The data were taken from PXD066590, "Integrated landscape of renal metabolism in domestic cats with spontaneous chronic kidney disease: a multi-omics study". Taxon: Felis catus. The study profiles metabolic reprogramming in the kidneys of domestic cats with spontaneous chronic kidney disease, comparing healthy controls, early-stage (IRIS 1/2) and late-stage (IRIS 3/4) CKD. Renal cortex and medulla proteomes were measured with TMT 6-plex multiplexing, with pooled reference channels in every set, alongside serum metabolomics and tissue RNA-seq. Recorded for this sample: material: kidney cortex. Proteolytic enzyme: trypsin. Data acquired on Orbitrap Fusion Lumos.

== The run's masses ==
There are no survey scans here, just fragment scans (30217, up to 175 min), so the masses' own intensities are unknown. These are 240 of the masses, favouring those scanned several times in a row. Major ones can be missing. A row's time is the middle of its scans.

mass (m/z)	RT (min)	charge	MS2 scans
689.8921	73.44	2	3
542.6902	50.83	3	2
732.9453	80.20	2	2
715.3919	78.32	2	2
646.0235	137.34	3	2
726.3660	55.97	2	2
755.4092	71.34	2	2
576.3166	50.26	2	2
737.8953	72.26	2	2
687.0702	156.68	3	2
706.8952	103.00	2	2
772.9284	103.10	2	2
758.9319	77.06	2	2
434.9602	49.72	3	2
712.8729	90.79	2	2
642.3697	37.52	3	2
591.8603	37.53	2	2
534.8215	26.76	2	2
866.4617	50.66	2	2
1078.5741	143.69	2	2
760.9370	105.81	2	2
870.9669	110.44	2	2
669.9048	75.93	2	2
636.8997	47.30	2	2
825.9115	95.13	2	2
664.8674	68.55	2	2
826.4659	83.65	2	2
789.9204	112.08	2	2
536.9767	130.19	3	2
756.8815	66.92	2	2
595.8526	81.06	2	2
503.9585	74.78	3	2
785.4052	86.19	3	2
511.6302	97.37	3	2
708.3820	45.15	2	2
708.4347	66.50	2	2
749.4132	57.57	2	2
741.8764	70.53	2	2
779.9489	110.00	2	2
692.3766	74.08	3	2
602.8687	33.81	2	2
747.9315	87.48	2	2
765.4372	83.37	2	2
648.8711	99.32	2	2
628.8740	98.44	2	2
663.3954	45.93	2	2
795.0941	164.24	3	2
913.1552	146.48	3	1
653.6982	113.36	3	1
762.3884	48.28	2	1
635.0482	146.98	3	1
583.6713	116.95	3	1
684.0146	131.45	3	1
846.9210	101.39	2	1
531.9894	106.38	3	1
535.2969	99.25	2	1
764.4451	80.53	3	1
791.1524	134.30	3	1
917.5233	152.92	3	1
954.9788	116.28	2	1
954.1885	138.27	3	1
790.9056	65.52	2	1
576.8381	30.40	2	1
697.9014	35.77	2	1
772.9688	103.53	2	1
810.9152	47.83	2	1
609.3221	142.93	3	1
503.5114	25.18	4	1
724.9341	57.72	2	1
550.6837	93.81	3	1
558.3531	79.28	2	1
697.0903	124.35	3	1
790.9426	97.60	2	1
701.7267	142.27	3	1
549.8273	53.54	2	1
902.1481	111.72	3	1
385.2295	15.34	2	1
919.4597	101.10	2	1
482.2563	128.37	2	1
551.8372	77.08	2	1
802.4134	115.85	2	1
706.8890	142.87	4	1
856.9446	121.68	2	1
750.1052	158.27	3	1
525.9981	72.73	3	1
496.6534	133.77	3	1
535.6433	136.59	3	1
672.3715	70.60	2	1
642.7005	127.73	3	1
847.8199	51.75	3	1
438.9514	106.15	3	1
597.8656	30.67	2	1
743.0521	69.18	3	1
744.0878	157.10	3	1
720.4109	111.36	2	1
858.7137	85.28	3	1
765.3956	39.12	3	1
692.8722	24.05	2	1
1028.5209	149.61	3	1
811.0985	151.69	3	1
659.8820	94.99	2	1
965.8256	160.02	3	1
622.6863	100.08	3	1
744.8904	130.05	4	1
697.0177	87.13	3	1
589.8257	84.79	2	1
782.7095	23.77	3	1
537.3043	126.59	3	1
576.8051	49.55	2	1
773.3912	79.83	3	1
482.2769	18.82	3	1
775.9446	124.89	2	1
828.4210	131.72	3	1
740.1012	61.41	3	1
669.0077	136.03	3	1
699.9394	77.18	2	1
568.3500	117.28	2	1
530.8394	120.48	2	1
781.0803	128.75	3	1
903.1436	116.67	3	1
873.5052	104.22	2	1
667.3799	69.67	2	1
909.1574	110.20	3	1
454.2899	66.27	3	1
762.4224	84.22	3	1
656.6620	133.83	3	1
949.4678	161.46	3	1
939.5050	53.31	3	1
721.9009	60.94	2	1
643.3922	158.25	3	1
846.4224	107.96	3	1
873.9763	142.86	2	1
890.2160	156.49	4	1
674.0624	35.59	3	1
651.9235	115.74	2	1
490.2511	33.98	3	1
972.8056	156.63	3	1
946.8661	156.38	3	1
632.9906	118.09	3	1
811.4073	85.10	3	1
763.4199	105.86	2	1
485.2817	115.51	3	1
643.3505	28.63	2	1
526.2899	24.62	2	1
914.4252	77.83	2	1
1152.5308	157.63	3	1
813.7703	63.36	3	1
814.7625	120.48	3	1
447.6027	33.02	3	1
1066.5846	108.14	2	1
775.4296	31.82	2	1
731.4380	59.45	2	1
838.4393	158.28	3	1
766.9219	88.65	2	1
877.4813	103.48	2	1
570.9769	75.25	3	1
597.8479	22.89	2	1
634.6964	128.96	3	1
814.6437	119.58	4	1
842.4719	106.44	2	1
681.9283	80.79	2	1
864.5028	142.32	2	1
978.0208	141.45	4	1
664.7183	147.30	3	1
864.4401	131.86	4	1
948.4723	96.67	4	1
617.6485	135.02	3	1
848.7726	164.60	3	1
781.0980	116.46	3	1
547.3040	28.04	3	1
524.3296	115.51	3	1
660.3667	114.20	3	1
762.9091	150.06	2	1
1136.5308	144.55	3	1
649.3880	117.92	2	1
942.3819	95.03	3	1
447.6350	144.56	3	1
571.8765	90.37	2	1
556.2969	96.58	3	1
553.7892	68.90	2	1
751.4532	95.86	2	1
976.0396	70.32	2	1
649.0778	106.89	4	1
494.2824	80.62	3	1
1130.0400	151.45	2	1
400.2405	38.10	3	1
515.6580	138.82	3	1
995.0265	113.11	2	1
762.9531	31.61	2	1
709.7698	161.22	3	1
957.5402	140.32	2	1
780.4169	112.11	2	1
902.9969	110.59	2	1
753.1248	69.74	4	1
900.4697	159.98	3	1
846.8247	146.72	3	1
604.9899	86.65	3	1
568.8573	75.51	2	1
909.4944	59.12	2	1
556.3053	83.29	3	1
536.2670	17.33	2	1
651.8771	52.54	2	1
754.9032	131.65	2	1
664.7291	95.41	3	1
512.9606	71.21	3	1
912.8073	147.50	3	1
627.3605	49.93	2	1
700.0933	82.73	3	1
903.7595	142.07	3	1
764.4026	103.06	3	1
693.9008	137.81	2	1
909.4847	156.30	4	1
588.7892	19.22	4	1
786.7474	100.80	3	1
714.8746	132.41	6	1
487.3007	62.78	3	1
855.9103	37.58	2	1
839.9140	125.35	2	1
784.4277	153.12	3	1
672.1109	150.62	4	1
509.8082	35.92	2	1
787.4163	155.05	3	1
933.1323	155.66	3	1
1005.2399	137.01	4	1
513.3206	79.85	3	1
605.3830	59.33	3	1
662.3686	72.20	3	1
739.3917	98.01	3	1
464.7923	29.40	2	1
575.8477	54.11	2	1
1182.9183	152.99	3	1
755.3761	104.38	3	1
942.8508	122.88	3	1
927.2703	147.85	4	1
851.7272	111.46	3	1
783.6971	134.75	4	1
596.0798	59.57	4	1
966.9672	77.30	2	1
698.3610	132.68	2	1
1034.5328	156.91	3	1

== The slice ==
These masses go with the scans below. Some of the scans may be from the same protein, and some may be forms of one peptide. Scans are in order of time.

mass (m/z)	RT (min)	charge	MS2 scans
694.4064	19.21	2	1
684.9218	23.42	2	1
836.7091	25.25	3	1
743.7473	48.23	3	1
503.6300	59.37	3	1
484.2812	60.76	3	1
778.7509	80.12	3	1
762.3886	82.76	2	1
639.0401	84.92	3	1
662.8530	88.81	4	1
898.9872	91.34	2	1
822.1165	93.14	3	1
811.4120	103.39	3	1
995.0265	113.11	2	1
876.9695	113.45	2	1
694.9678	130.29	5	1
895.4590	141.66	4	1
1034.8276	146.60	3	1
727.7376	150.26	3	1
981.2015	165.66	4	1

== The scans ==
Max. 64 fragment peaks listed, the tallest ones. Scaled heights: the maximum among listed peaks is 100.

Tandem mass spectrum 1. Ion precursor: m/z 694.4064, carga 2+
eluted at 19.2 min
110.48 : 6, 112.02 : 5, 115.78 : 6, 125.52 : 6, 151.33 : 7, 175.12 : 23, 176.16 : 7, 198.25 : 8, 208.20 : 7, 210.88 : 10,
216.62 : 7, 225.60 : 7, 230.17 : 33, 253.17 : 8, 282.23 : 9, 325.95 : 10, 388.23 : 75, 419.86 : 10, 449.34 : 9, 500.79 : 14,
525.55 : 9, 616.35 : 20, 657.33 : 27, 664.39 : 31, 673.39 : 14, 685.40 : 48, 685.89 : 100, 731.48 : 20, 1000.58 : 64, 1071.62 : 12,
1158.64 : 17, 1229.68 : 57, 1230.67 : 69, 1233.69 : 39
Ion assignments: 175.12 (y1), 388.23 (y3), 657.33 (y6), 731.48 (b3), 1000.58 (b6), 500.79 (b6^2+), 685.40 (prec-H2O^2+), 685.89 (prec-NH3^2+), 230.17 (cleaved tag)
Candidate: (tmt)-SGK(tmt)PGDNVR [90%]
From: Succinyl-CoA:3-ketoacid-coenzyme A transferase (OXCT1, A0ABI7Z214)

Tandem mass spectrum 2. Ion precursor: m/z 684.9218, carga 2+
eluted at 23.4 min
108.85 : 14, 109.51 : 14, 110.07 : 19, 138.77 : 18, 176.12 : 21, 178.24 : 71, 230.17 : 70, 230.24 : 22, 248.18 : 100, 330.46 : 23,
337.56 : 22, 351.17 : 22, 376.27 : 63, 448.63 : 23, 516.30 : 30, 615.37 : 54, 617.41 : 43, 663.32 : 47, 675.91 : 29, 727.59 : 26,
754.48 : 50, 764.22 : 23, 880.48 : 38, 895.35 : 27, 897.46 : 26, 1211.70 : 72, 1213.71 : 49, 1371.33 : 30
Ion assignments: 376.27 (y1), 617.41 (y3), 754.48 (y4), 516.30 (b3), 615.37 (b4), 880.48 (b6), 675.91 (prec-H2O^2+), 110.07 (H immonium), 230.17 (cleaved tag)
Candidate: (tmt)-SQAVHQLK(tmt) [99%]
From: Lysine--tRNA ligase (KARS1, A0ABI7W7T6)

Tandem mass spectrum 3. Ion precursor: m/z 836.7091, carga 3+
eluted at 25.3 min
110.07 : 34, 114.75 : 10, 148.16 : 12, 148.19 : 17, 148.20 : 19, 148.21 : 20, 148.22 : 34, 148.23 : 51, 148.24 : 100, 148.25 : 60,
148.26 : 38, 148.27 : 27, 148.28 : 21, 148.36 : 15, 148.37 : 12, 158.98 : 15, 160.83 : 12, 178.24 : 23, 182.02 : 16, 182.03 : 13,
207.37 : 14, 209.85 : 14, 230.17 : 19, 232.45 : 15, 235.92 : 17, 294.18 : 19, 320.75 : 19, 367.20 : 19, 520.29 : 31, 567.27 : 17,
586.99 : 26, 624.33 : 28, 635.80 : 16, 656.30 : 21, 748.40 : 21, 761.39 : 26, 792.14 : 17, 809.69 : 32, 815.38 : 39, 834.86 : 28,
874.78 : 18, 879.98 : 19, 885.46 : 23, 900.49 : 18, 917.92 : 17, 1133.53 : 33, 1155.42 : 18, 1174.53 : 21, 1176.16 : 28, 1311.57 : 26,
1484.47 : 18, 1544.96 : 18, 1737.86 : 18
Ion assignments: 624.33 (b3), 761.39 (b4), 1133.53 (b7), 567.27 (b7^2+), 635.80 (b8^2+), 520.29 (y4-CH4SO), 748.40 (y6-CH4SO), 885.46 (y7-CH4SO), 1174.53 (y9-CH4SO), 815.38 (prec-CH4SO^3+), 110.07 (H immonium), 230.17 (cleaved tag)
Candidate: (tmt)-HEQHAWDHC(cam)EHLDYVM(ox)R [90%]
From: NADH dehydrogenase [ubiquinone] 1 beta subcomplex subunit 7 (NDUFB7, A0ABI8AS26)

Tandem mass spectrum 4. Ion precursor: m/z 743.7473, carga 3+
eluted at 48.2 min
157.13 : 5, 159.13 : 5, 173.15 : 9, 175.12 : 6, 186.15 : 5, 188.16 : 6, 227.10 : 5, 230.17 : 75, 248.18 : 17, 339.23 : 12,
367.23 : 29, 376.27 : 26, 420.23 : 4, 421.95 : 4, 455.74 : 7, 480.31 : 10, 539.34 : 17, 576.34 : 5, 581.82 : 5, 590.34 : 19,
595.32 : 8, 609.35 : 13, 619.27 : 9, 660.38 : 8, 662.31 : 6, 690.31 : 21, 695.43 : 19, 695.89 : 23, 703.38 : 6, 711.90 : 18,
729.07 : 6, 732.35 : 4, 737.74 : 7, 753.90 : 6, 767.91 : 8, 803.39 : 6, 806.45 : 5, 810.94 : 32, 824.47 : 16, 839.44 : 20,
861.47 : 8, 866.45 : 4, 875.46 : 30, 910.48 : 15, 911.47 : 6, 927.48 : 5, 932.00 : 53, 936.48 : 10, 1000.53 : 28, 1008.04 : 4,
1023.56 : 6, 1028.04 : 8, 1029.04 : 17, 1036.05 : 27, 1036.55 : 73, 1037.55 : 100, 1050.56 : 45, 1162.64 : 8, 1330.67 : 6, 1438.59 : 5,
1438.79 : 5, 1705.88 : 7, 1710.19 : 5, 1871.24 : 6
Ion assignments: 376.27 (y1), 539.34 (y2), 695.43 (y4), 824.47 (y5), 1050.56 (y7), 660.38 (y9^2+), 695.89 (y10^2+), 810.94 (y12^2+), 875.46 (y13^2+), 932.00 (y14^2+), 367.23 (b1), 480.31 (b2), 609.35 (b3), 839.44 (b5), 420.23 (b5^2+), 910.48 (b6), 455.74 (b6^2+), 1023.56 (b7), 590.34 (b8^2+), 703.38 (b10^2+), 767.91 (b11^2+), 927.48 (b14^2+), 806.45 (y5-H2O), 936.48 (y6-NH3), 595.32 (y8-NH3^2+), 866.45 (y13-H2O^2+), 1162.64 (b8-NH3), 581.82 (b8-NH3^2+), 339.23 (a1), 737.74 (prec-H2O^3+), 227.10 (internal-PE), 230.17 (cleaved tag)
Candidate: (tmt)-HLETEALRPEEGVYK(tmt) [99%]
From: Cytoskeleton associated protein 4 (CKAP4, A0ABI7ZVG0)

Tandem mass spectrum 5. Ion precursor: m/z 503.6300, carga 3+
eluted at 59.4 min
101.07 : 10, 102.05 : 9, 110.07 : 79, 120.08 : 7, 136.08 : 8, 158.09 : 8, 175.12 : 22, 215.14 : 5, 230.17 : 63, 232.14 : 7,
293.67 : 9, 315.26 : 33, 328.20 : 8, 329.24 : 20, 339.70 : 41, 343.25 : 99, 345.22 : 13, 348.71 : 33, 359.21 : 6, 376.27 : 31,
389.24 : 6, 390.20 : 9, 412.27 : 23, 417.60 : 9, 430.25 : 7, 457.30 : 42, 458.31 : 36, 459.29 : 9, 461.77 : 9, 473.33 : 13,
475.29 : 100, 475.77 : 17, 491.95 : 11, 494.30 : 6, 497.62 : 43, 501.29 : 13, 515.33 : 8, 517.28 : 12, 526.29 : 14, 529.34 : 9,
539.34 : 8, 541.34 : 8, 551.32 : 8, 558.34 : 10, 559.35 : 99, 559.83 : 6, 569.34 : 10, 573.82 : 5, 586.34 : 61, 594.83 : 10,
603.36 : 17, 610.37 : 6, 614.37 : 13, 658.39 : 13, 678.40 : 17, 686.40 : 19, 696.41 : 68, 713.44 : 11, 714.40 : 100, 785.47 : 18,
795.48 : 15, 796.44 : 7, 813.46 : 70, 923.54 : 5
Ion assignments: 175.12 (y1), 232.14 (y2), 345.22 (y3), 458.31 (y4), 559.35 (y5), 696.41 (y6), 348.71 (y6^2+), 795.48 (y7), 923.54 (y8), 329.24 (b1), 457.30 (b2), 586.34 (b3), 714.40 (b4), 813.46 (b5), 475.77 (b6^2+), 526.29 (b7^2+), 158.09 (y1-NH3), 328.20 (y3-NH3), 541.34 (y5-H2O), 678.40 (y6-H2O), 339.70 (y6-H2O^2+), 389.24 (y7-H2O^2+), 796.44 (b5-NH3), 517.28 (b7-H2O^2+), 573.82 (b8-H2O^2+), 558.34 (a3), 686.40 (a4), 785.47 (a5), 497.62 (prec-H2O^3+), 215.14 (internal-TL), 101.07 (Q immonium), 102.05 (E immonium), 110.07 (H immonium), 230.17 (cleaved tag)
Candidate: (tmt)-VQEQVHTLLGR [99%]
From: Cytoskeleton associated protein 4 (CKAP4, A0ABI7ZVG0)

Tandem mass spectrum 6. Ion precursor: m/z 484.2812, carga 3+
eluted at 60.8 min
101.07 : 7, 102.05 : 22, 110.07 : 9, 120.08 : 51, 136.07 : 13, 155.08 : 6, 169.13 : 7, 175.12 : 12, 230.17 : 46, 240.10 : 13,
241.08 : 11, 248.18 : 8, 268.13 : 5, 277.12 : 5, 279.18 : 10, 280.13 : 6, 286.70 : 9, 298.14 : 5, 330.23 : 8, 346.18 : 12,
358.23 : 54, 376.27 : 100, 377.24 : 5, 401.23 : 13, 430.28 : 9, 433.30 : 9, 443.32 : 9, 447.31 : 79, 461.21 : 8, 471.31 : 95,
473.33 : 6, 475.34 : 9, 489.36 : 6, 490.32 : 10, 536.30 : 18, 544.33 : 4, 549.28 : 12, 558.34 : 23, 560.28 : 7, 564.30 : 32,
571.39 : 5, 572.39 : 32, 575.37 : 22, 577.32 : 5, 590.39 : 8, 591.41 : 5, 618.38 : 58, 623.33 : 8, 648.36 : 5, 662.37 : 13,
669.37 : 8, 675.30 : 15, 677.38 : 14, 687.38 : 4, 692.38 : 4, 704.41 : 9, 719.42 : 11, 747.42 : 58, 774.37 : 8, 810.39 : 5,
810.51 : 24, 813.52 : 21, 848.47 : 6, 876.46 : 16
Ion assignments: 376.27 (y1), 447.31 (y2), 575.37 (y3), 704.41 (y4), 358.23 (b1), 471.31 (b2), 618.38 (b3), 747.42 (b4), 876.46 (b5), 430.28 (y2-NH3), 558.34 (y3-NH3), 687.38 (y4-NH3), 330.23 (a1), 443.32 (a2), 590.39 (a3), 719.42 (a4), 848.47 (a5), 277.12 (internal-FE), 101.07 (Q immonium), 102.05 (E immonium), 120.08 (F immonium), 230.17 (cleaved tag)
Candidate: (tmt)-QLFEEQAK(tmt) [99%]
From: Lysine--tRNA ligase (KARS1, A0ABI7W7T6)

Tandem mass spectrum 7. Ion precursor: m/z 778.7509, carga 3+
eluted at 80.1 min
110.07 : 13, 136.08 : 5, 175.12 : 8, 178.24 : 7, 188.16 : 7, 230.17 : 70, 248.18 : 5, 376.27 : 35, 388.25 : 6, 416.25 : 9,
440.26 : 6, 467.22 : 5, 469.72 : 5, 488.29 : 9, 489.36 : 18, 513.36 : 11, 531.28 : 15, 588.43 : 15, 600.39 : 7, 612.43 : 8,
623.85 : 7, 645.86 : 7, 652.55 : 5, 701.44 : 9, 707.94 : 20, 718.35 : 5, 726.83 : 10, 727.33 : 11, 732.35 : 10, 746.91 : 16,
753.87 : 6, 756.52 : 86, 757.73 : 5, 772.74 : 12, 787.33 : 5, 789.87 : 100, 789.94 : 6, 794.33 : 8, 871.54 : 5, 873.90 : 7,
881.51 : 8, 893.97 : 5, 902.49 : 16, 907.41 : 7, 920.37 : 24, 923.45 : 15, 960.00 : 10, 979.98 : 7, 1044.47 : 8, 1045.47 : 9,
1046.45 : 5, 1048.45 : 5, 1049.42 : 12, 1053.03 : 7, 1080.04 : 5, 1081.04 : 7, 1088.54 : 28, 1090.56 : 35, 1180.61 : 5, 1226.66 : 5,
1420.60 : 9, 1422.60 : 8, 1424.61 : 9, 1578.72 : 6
Ion assignments: 376.27 (y1), 489.36 (y2), 588.43 (y3), 756.52 (y5), 871.54 (y6), 707.94 (y9^2+), 902.49 (y12^2+), 960.00 (y13^2+), 416.25 (b1), 531.28 (b2), 920.37 (b5), 1049.42 (b6), 732.35 (b8^2+), 1578.72 (b9), 789.87 (b9^2+), 873.90 (b11^2+), 923.45 (b12^2+), 979.98 (b13^2+), 893.97 (y12-NH3^2+), 388.25 (a1), 230.17 (cleaved tag)
Candidate: (tmt)-WDNC(cam)DEGK(tmt)DPAVIK(tmt) [99%]
From: MD-2-related lipid-recognition domain-containing protein (GM2A, A0ABI7ZVF6)

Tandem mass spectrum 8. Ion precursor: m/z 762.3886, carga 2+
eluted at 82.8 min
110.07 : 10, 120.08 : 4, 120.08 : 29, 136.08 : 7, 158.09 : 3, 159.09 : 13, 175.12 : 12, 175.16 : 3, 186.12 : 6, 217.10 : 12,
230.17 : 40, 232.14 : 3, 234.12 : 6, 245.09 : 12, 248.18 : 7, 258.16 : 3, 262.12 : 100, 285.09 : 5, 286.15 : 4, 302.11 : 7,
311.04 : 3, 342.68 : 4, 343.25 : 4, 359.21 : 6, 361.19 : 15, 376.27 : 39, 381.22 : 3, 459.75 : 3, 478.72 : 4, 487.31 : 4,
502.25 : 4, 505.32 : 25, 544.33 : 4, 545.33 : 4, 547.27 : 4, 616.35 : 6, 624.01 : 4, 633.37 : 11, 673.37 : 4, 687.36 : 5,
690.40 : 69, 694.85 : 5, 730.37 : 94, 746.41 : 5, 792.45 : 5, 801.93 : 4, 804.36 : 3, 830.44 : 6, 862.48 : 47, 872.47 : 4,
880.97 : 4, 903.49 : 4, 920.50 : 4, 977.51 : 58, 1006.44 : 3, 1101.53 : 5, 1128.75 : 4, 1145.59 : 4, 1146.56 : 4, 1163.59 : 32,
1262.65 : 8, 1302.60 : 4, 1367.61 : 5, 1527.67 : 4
Ion assignments: 376.27 (y1), 505.32 (y2), 633.37 (y3), 690.40 (y4), 381.22 (y5^2+), 862.48 (y6), 977.51 (y7), 1163.59 (y8), 1262.65 (y9), 262.12 (b2), 361.19 (b3), 547.27 (b4), 487.31 (y2-H2O), 616.35 (y3-NH3), 673.37 (y4-NH3), 1146.56 (y8-NH3), 245.09 (b2-NH3), 234.12 (a2), 258.16 (internal-VW-CO), 286.15 (internal-VW), 302.11 (internal-WD), 120.08 (F immonium), 159.09 (W immonium), 230.17 (cleaved tag)
Candidate: FNVWDTAGQEK(tmt) [99%]
From: GTP-binding nuclear protein Ran (A0ABI7ZWF6)

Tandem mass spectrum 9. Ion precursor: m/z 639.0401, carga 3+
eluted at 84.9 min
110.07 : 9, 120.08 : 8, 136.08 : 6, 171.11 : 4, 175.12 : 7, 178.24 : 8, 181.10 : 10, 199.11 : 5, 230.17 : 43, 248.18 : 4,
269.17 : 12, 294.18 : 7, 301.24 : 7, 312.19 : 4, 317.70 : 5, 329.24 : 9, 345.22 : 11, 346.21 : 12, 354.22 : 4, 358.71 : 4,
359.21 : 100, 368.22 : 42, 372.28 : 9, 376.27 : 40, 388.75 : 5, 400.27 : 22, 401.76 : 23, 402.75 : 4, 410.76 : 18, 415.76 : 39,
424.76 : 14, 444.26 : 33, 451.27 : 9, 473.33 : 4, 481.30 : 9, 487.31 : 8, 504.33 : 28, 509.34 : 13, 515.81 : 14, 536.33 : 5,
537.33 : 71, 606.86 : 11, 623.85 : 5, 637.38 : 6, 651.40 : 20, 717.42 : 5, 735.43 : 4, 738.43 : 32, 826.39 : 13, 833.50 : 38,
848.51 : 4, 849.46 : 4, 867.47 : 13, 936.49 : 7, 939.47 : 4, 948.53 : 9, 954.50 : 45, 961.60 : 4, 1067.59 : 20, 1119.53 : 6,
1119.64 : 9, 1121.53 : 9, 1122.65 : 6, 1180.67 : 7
Ion assignments: 376.27 (y1), 504.33 (y2), 651.40 (y3), 738.43 (y4), 867.47 (y5), 954.50 (y6), 1067.59 (y7), 1180.67 (y8), 400.27 (b2), 537.33 (b3), 269.17 (b3^2+), 317.70 (b4^2+), 735.43 (b5), 368.22 (b5^2+), 848.51 (b6), 424.76 (b6^2+), 961.60 (b7), 481.30 (b7^2+), 487.31 (y2-NH3), 849.46 (y5-H2O), 936.49 (y6-H2O), 717.42 (b5-H2O), 359.21 (b5-H2O^2+), 415.76 (b6-H2O^2+), 515.81 (b8-H2O^2+), 623.85 (b10-H2O^2+), 372.28 (a2), 509.34 (a3), 171.11 (internal-PT-CO), 181.10 (internal-PT-H2O), 199.11 (internal-PT), 294.18 (internal-PTI-H2O), 312.19 (internal-PTI), 110.07 (H immonium), 120.08 (F immonium), 230.17 (cleaved tag)
Candidate: (tmt)-GIHPTIISESFQK(tmt) [99%]
From: T-complex protein 1 subunit delta (CCT4, A0ABI7VRY6)

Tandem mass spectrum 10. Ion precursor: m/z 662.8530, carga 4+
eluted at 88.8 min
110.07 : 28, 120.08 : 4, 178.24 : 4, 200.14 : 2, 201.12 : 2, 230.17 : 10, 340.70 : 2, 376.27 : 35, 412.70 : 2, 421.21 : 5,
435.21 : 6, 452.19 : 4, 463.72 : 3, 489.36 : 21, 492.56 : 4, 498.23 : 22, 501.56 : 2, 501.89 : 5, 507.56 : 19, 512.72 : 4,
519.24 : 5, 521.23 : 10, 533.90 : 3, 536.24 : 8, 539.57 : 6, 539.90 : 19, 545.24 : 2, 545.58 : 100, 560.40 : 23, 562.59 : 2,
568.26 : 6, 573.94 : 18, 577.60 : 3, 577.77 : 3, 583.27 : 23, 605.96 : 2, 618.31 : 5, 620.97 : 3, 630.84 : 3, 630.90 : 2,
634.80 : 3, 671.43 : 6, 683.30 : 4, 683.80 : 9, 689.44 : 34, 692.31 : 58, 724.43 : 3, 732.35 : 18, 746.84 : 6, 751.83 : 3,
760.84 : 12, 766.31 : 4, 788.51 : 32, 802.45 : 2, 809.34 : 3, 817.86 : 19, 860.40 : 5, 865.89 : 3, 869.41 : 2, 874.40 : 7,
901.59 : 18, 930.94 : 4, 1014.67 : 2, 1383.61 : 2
Ion assignments: 376.27 (y1), 489.36 (y2), 560.40 (y3), 689.44 (y4), 788.51 (y5), 901.59 (y6), 1014.67 (y7), 519.24 (b2), 618.31 (b3), 732.35 (b4), 869.41 (b5), 435.21 (b5^2+), 463.72 (b6^2+), 521.23 (b7^2+), 577.77 (b8^2+), 634.80 (b9^2+), 1383.61 (b10), 692.31 (b10^2+), 760.84 (b11^2+), 507.56 (b11^3+), 817.86 (b12^2+), 545.58 (b12^3+), 874.40 (b13^2+), 583.27 (b13^3+), 930.94 (b14^2+), 620.97 (b14^3+), 671.43 (y4-H2O), 512.72 (b7-NH3^2+), 683.30 (b10-H2O^2+), 683.80 (b10-NH3^2+), 751.83 (b11-H2O^2+), 809.34 (b12-NH3^2+), 865.89 (b13-NH3^2+), 110.07 (H immonium), 230.17 (cleaved tag)
Candidate: (tmt)-EC(cam)VNHGDLNDHNILVEAIK(tmt) [99%]
From: Hydroxylysine kinase (HYKK, A0ABI7XHB0)

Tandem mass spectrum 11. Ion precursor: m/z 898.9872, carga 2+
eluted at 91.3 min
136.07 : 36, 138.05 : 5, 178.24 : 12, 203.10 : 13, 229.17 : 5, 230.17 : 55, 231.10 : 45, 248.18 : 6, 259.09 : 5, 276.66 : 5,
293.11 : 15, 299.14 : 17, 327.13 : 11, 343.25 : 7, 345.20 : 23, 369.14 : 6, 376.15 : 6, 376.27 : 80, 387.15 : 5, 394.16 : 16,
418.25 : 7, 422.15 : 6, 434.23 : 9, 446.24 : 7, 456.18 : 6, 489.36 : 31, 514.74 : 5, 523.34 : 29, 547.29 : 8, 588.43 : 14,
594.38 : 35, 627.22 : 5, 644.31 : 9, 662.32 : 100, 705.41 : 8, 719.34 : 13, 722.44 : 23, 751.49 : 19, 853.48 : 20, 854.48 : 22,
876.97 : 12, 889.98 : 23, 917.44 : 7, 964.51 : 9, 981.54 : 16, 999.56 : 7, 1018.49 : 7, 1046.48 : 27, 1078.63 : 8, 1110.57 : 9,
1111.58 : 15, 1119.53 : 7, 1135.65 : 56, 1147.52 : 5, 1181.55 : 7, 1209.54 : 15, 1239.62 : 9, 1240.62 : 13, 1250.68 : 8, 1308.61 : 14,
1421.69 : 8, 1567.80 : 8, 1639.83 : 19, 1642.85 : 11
Ion assignments: 376.27 (y1), 489.36 (y2), 588.43 (y3), 751.49 (y4), 1078.63 (y7), 1135.65 (y8), 1250.68 (y9), 345.20 (b1), 446.24 (b2), 547.29 (b3), 662.32 (b4), 719.34 (b5), 917.44 (b7), 1046.48 (b8), 1209.54 (b9), 1308.61 (b10), 1421.69 (b11), 644.31 (b4-H2O), 418.25 (a2), 1018.49 (a8), 1181.55 (a9), 889.98 (prec-H2O^2+), 203.10 (internal-TT), 231.10 (internal-TE), 293.11 (internal-EY), 376.15 (internal-TEY-H2O), 394.16 (internal-TEY), 136.07 (Y immonium), 230.17 (cleaved tag)
Candidate: (tmt)-DTTDGPTEYVLK(tmt) [99%]
From: Hydroxylysine kinase (HYKK, A0ABI7XHB0)

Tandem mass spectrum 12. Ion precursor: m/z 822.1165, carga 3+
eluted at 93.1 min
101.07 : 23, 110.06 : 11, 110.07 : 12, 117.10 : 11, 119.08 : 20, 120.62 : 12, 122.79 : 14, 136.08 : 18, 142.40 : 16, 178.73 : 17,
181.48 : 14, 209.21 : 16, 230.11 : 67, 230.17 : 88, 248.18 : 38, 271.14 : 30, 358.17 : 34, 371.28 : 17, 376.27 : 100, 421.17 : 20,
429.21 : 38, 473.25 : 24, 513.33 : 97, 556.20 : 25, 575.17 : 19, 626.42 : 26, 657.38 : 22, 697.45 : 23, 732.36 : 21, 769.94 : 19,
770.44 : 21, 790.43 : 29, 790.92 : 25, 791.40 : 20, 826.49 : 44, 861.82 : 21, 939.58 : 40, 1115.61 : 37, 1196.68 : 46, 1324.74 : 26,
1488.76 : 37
Ion assignments: 376.27 (y1), 513.33 (y2), 626.42 (y3), 697.45 (y4), 826.49 (y5), 939.58 (y6), 1196.68 (y8), 1324.74 (y9), 769.94 (y11^2+), 230.11 (b2), 358.17 (b3), 429.21 (b4), 271.14 (internal-QAA), 101.07 (Q immonium), 110.07 (H immonium), 230.17 (cleaved tag), 770.44 (y11^2+ iso1)
Candidate: TQQAAQANITLQEQIEAIHK(tmt) [99%]
From: Splicing factor 3a subunit 1 (SF3A1, A0ABI7YLY1)

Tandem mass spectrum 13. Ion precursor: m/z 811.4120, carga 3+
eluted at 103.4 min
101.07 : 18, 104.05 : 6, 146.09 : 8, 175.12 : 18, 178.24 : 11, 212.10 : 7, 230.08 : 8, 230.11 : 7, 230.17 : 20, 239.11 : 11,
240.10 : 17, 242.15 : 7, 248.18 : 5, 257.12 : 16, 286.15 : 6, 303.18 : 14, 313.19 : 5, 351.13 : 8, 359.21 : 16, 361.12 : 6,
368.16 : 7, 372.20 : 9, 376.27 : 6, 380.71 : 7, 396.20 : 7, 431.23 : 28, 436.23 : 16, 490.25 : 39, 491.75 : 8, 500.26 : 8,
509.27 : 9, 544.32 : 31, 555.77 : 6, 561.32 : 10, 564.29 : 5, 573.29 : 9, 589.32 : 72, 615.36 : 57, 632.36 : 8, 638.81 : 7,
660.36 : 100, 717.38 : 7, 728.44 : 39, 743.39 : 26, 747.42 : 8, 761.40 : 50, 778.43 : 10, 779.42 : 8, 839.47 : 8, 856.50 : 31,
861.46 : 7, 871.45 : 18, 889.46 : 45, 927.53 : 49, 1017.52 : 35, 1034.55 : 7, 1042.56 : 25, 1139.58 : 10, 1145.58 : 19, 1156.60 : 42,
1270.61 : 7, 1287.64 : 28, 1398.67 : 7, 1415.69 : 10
Ion assignments: 175.12 (y1), 303.18 (y2), 431.23 (y3), 544.32 (y4), 615.36 (y5), 728.44 (y6), 856.50 (y7), 927.53 (y8), 1042.56 (y9), 1156.60 (y10), 1287.64 (y11), 1415.69 (y12), 359.21 (b1), 490.25 (b2), 589.32 (b3), 660.36 (b4), 761.40 (b5), 889.46 (b6), 1017.52 (b7), 1145.58 (b8), 286.15 (y2-NH3), 839.47 (y7-NH3), 1139.58 (y10-NH3), 1270.61 (y11-NH3), 1398.67 (y12-NH3), 743.39 (b5-H2O), 871.45 (b6-H2O), 561.32 (a3), 632.36 (a4), 861.46 (a6), 212.10 (internal-TQ-H2O), 230.08 (internal-ND), 230.11 (internal-TQ), 242.15 (internal-QL), 257.12 (internal-QQ), 313.19 (internal-AQL), 361.12 (internal-MND), 101.07 (Q immonium), 104.05 (M immonium), 230.17 (cleaved tag)
Candidate: (tmt)-EMVATQQQMNDAQLALQQR [99%]
From: NADH dehydrogenase [ubiquinone] 1 beta subcomplex subunit 7 (NDUFB7, A0ABI8AS26)

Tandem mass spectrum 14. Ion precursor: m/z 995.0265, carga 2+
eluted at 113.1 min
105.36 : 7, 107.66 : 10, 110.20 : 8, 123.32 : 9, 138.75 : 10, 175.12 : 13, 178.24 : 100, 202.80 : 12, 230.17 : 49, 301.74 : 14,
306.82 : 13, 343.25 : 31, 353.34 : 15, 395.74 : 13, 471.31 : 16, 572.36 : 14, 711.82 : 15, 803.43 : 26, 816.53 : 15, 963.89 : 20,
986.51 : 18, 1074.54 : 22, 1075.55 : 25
Ion assignments: 175.12 (y1), 803.43 (y8), 343.25 (b1), 471.31 (b2), 572.36 (b3), 986.51 (prec-NH3^2+), 230.17 (cleaved tag)
Candidate: (tmt)-LQTVEDGVDAVQTASAR [90%]
From: Cytoskeleton associated protein 4 (CKAP4, A0ABI7ZVG0)

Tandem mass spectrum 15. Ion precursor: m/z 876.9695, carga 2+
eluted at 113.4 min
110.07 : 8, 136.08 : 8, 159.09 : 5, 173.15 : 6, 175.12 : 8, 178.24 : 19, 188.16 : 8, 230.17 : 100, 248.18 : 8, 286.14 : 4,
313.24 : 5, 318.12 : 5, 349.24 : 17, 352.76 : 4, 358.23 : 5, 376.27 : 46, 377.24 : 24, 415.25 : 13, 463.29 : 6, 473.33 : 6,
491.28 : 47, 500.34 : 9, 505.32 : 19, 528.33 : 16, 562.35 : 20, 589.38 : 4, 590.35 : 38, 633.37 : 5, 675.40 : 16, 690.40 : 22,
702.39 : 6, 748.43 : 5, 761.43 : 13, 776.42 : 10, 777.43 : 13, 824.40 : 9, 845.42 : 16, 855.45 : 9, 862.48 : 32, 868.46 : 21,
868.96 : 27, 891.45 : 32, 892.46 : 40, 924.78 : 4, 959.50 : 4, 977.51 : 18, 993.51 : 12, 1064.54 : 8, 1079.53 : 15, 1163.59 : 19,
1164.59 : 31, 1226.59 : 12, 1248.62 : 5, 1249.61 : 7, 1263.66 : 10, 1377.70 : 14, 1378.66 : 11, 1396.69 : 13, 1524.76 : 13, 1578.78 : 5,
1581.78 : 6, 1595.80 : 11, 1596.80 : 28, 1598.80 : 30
Relative to scan 8, this peptide measures about 229.16 Da heavier. Recurring here: scan 8's y1, y2, y3, y4, y6, y7 and y8. Moved by the same mass: scan 8's b2 to 491.28, b3 to 590.35, b4 to 776.42.
Ion assignments: 376.27 (y1), 505.32 (y2), 633.37 (y3), 690.40 (y4), 761.43 (y5), 862.48 (y6), 977.51 (y7), 1163.59 (y8), 377.24 (b1), 491.28 (b2), 590.35 (b3), 776.42 (b4), 891.45 (b5), 1248.62 (b9), 959.50 (y7-H2O), 349.24 (a1), 463.29 (a2), 562.35 (a3), 748.43 (a4), 159.09 (W immonium), 230.17 (cleaved tag)
Candidate: (tmt)-FNVWDTAGQEK(tmt) [99%]
From: GTP-binding nuclear protein Ran (A0ABI7ZWF6)

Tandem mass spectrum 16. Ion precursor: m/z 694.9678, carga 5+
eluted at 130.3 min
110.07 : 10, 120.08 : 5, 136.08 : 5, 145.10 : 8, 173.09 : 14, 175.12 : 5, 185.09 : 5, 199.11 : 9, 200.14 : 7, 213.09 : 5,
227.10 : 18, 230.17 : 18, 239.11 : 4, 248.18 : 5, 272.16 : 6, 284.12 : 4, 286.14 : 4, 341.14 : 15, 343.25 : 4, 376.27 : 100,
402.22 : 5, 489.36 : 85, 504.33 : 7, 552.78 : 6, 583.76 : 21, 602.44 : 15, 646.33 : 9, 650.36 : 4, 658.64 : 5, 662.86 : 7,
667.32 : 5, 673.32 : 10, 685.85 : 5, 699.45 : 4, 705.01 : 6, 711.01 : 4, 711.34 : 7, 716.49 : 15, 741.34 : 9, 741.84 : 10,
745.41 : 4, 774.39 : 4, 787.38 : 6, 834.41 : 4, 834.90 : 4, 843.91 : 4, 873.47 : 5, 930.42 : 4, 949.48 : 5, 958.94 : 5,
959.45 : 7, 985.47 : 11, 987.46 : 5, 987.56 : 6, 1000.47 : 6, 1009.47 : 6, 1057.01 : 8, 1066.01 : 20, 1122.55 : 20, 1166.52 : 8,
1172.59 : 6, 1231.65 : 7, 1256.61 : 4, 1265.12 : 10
Ion assignments: 376.27 (y1), 489.36 (y2), 602.44 (y3), 716.49 (y4), 173.09 (b2), 272.16 (b3), 774.39 (b7), 1166.52 (b10), 583.76 (b10^2+), 741.34 (b13^2+), 958.94 (b17^2+), 1009.47 (b18^2+), 673.32 (b18^3+), 1066.01 (b19^2+), 711.01 (b19^3+), 1122.55 (b20^2+), 1265.12 (b23^2+), 699.45 (y4-NH3), 1000.47 (b18-H2O^2+), 1057.01 (b19-H2O^2+), 1256.61 (b23-NH3^2+), 145.10 (a2), 185.09 (internal-DP-CO), 199.11 (internal-PE-CO), 213.09 (internal-DP), 227.10 (internal-PE), 239.11 (internal-HT), 284.12 (internal-ADP), 286.14 (internal-DLG), 341.14 (internal-PEN), 110.07 (H immonium), 136.08 (Y immonium), 230.17 (cleaved tag), 711.34 (b19^3+ iso1), 741.84 (b13^2+ iso1), 959.45 (b17^2+ iso1)
Candidate: TAVIDHHNYDISDLGQHTLIVADPENLLK(tmt) [99%]
From: Dolichyl-diphosphooligosaccharide--protein glycosyltransferase 48 kDa subunit (DDOST, A0ABI7ZZI5)

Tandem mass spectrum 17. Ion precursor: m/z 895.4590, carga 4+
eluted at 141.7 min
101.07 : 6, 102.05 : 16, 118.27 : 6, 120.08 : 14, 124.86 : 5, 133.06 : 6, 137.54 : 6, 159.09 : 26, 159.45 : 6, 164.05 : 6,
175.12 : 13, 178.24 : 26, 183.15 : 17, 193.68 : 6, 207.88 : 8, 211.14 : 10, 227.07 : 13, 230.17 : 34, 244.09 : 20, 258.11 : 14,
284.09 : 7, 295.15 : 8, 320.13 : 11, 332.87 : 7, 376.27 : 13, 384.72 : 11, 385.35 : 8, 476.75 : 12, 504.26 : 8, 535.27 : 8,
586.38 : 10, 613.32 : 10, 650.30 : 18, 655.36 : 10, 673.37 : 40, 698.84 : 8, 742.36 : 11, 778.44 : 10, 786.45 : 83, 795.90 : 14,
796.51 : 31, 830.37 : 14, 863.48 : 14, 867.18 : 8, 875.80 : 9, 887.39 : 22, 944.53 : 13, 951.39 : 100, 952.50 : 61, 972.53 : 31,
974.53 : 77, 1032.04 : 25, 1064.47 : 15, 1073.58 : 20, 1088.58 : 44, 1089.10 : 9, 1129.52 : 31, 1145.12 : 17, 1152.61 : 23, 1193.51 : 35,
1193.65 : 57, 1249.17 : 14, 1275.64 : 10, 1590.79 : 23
Ion assignments: 175.12 (y1), 613.32 (y5), 742.36 (y6), 952.50 (y8), 476.75 (y8^2+), 1152.61 (y10), 698.84 (y12^2+), 1590.79 (y14), 795.90 (y14^2+), 974.53 (y15^2+), 1032.04 (y16^2+), 1088.58 (y17^2+), 1145.12 (y18^2+), 1193.65 (y19^2+), 535.27 (b3), 650.30 (b4), 951.39 (b7), 1064.47 (b8), 1193.51 (b9), 295.15 (y2-NH3), 1249.17 (y20-H2O^2+), 830.37 (b6-CH4SO), 887.39 (b7-CH4SO), 1129.52 (b9-CH4SO), 183.15 (internal-PI-CO), 211.14 (internal-PI), 586.38 (internal-IDK(tmt)), 796.51 (internal-PIIDK(tmt)), 102.05 (E immonium), 230.17 (cleaved tag)
Candidate: (tmt)-GM(ox)TDEDGLEPIIDK(tmt)PPEDSLPLEMLGHR [99%]
From: Inter-alpha-trypsin inhibitor heavy chain H1 (ITIH1, A0ABI8AD18)

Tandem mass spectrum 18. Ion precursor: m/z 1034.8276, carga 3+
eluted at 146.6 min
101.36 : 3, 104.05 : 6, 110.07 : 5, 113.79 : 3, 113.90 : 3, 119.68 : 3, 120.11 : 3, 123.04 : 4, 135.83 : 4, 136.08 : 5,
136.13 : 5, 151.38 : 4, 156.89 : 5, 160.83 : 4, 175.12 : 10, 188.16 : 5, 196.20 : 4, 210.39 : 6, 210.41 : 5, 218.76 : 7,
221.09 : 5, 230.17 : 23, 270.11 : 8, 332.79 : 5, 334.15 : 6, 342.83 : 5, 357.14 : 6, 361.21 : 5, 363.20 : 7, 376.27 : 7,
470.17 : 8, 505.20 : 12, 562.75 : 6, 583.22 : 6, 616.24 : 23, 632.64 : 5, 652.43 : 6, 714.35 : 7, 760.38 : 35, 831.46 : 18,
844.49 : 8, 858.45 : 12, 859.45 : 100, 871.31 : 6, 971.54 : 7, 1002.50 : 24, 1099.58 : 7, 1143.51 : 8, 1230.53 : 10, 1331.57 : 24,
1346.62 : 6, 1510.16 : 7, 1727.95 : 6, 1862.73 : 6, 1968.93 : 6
Ion assignments: 175.12 (y1), 363.20 (y3), 714.35 (y6), 1143.51 (y10), 1230.53 (y11), 1331.57 (y12), 361.21 (b1), 760.38 (b6), 859.45 (b7), 1346.62 (b12), 831.46 (a7), 270.11 (internal-PGD), 357.14 (internal-PGDS), 616.24 (internal-PGDSMQ), 104.05 (M immonium), 230.17 (cleaved tag)
Candidate: (tmt)-MGPSSAVPGDSMQLAITSGNEEGFFSTR [90%]
From: Fibulin-1 (FBLN1, A0ABI7Y0T1)

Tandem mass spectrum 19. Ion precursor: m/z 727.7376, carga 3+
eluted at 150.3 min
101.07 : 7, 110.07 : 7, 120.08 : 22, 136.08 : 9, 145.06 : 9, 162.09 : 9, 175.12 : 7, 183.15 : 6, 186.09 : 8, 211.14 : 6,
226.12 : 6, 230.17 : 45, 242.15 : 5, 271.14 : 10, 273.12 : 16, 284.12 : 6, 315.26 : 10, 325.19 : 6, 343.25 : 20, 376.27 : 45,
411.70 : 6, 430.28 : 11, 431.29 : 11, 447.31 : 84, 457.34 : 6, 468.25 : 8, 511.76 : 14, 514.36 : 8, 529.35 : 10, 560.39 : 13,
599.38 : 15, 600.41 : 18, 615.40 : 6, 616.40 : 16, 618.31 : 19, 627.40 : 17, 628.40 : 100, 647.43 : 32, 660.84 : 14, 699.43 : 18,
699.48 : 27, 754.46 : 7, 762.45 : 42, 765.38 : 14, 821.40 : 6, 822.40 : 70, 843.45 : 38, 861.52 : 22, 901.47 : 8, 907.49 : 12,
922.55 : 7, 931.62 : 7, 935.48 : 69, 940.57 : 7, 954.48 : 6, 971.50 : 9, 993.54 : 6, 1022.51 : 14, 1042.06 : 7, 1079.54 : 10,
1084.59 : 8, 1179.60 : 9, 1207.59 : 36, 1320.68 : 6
Ion assignments: 376.27 (y1), 447.31 (y2), 560.39 (y3), 647.43 (y4), 762.45 (y5), 861.52 (y6), 343.25 (b1), 618.31 (b3), 765.38 (b4), 822.40 (b5), 935.48 (b6), 1022.51 (b7), 1079.54 (b8), 1207.59 (b9), 1320.68 (b10), 430.28 (y2-NH3), 315.26 (a1), 907.49 (a6), 1179.60 (a9), 145.06 (internal-SG), 186.09 (internal-GQ), 242.15 (internal-QL), 273.12 (internal-SGQ), 101.07 (Q immonium), 120.08 (F immonium), 230.17 (cleaved tag)
Candidate: (tmt)-LC(cam)DFGISGQLVDSIAK(tmt) [99%]
From: mitogen-activated protein kinase kinase (MAP2K4, A0ABI8A3P4)

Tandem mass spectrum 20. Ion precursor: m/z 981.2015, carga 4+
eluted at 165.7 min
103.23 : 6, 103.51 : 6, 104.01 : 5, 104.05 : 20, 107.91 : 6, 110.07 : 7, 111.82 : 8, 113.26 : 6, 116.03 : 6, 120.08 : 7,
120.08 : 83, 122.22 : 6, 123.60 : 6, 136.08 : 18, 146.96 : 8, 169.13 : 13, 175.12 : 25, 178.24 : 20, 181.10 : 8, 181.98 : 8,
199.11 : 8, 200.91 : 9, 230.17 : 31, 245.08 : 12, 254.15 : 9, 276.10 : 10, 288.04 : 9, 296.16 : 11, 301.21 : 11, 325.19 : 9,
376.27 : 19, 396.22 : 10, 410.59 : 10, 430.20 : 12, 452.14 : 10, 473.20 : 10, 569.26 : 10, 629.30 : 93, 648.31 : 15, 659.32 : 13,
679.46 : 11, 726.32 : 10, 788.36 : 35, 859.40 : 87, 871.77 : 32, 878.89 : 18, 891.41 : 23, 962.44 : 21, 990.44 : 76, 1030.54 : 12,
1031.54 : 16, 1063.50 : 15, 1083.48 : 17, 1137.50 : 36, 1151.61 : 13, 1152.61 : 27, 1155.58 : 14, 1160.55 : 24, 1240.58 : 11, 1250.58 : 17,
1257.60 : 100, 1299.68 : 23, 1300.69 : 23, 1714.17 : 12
Ion assignments: 175.12 (y1), 648.31 (y6), 891.41 (y8), 962.44 (y9), 1063.50 (y10), 1160.55 (y11), 1257.60 (y12), 629.30 (y12^2+), 301.21 (b1), 659.32 (b5), 788.36 (b6), 859.40 (b7), 990.44 (b8), 1137.50 (b9), 1250.58 (b10), 1240.58 (y12-NH3), 181.10 (internal-PT-H2O), 199.11 (internal-PT), 245.08 (internal-DE), 104.05 (M immonium), 120.08 (F immonium), 136.08 (Y immonium), 230.17 (cleaved tag)
Candidate: (tmt)-AAGDDEAMFIDENFC(cam)TALEYGLPPTAGWGMGIDR with an M+2 precursor [90%]
From: Lysine--tRNA ligase (KARS1, A0ABI7W7T6)

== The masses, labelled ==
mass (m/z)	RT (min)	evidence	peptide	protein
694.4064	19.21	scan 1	(tmt)-SGK(tmt)PGDNVR	OXCT1
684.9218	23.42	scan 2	(tmt)-SQAVHQLK(tmt)	KARS1
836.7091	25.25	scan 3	(tmt)-HEQHAWDHC(cam)EHLDYVM(ox)R	NDUFB7
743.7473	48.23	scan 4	(tmt)-HLETEALRPEEGVYK(tmt)	CKAP4
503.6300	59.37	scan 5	(tmt)-VQEQVHTLLGR	CKAP4
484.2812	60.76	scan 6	(tmt)-QLFEEQAK(tmt)	KARS1
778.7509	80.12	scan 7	(tmt)-WDNC(cam)DEGK(tmt)DPAVIK(tmt)	GM2A
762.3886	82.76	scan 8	FNVWDTAGQEK(tmt)	GTP-binding nuclear protein Ran (A0ABI7ZWF6)
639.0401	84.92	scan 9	(tmt)-GIHPTIISESFQK(tmt)	CCT4
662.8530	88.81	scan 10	(tmt)-EC(cam)VNHGDLNDHNILVEAIK(tmt)	HYKK
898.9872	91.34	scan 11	(tmt)-DTTDGPTEYVLK(tmt)	HYKK
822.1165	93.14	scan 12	TQQAAQANITLQEQIEAIHK(tmt)	SF3A1
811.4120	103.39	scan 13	(tmt)-EMVATQQQMNDAQLALQQR	NDUFB7
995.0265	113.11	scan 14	(tmt)-LQTVEDGVDAVQTASAR	CKAP4
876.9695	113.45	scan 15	(tmt)-FNVWDTAGQEK(tmt)	GTP-binding nuclear protein Ran (A0ABI7ZWF6)
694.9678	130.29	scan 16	TAVIDHHNYDISDLGQHTLIVADPENLLK(tmt)	DDOST
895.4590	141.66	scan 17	(tmt)-GM(ox)TDEDGLEPIIDK(tmt)PPEDSLPLEMLGHR	ITIH1
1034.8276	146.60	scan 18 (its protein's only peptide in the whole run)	(tmt)-MGPSSAVPGDSMQLAITSGNEEGFFSTR	FBLN1 (rests on one peptide)
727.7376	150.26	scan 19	(tmt)-LC(cam)DFGISGQLVDSIAK(tmt)	MAP2K4
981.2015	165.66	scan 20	(tmt)-AAGDDEAMFIDENFC(cam)TALEYGLPPTAGWGMGIDR with an M+2 precursor	KARS1

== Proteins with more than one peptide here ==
- Scans 2, 6 and 20: 3 peptides of Lysine--tRNA ligase (KARS1, A0ABI7W7T6). These scans cover residues 109-116, 538-545 and 548-581 of its 625 residues.
- Scans 3 and 13: 2 peptides of NADH dehydrogenase [ubiquinone] 1 beta subcomplex subunit 7 (NDUFB7, A0ABI8AS26). These scans cover residues 38-56 and 82-98 of its 128 residues.
- Scans 4, 5 and 14: 3 peptides of Cytoskeleton associated protein 4 (CKAP4, A0ABI7ZVG0). These scans cover residues 364-378, 397-413 and 490-500 of its 586 residues.
- Scans 10 and 11: 2 peptides of Hydroxylysine kinase (HYKK, A0ABI7XHB0). These scans cover residues 67-78 and 233-251 of its 386 residues.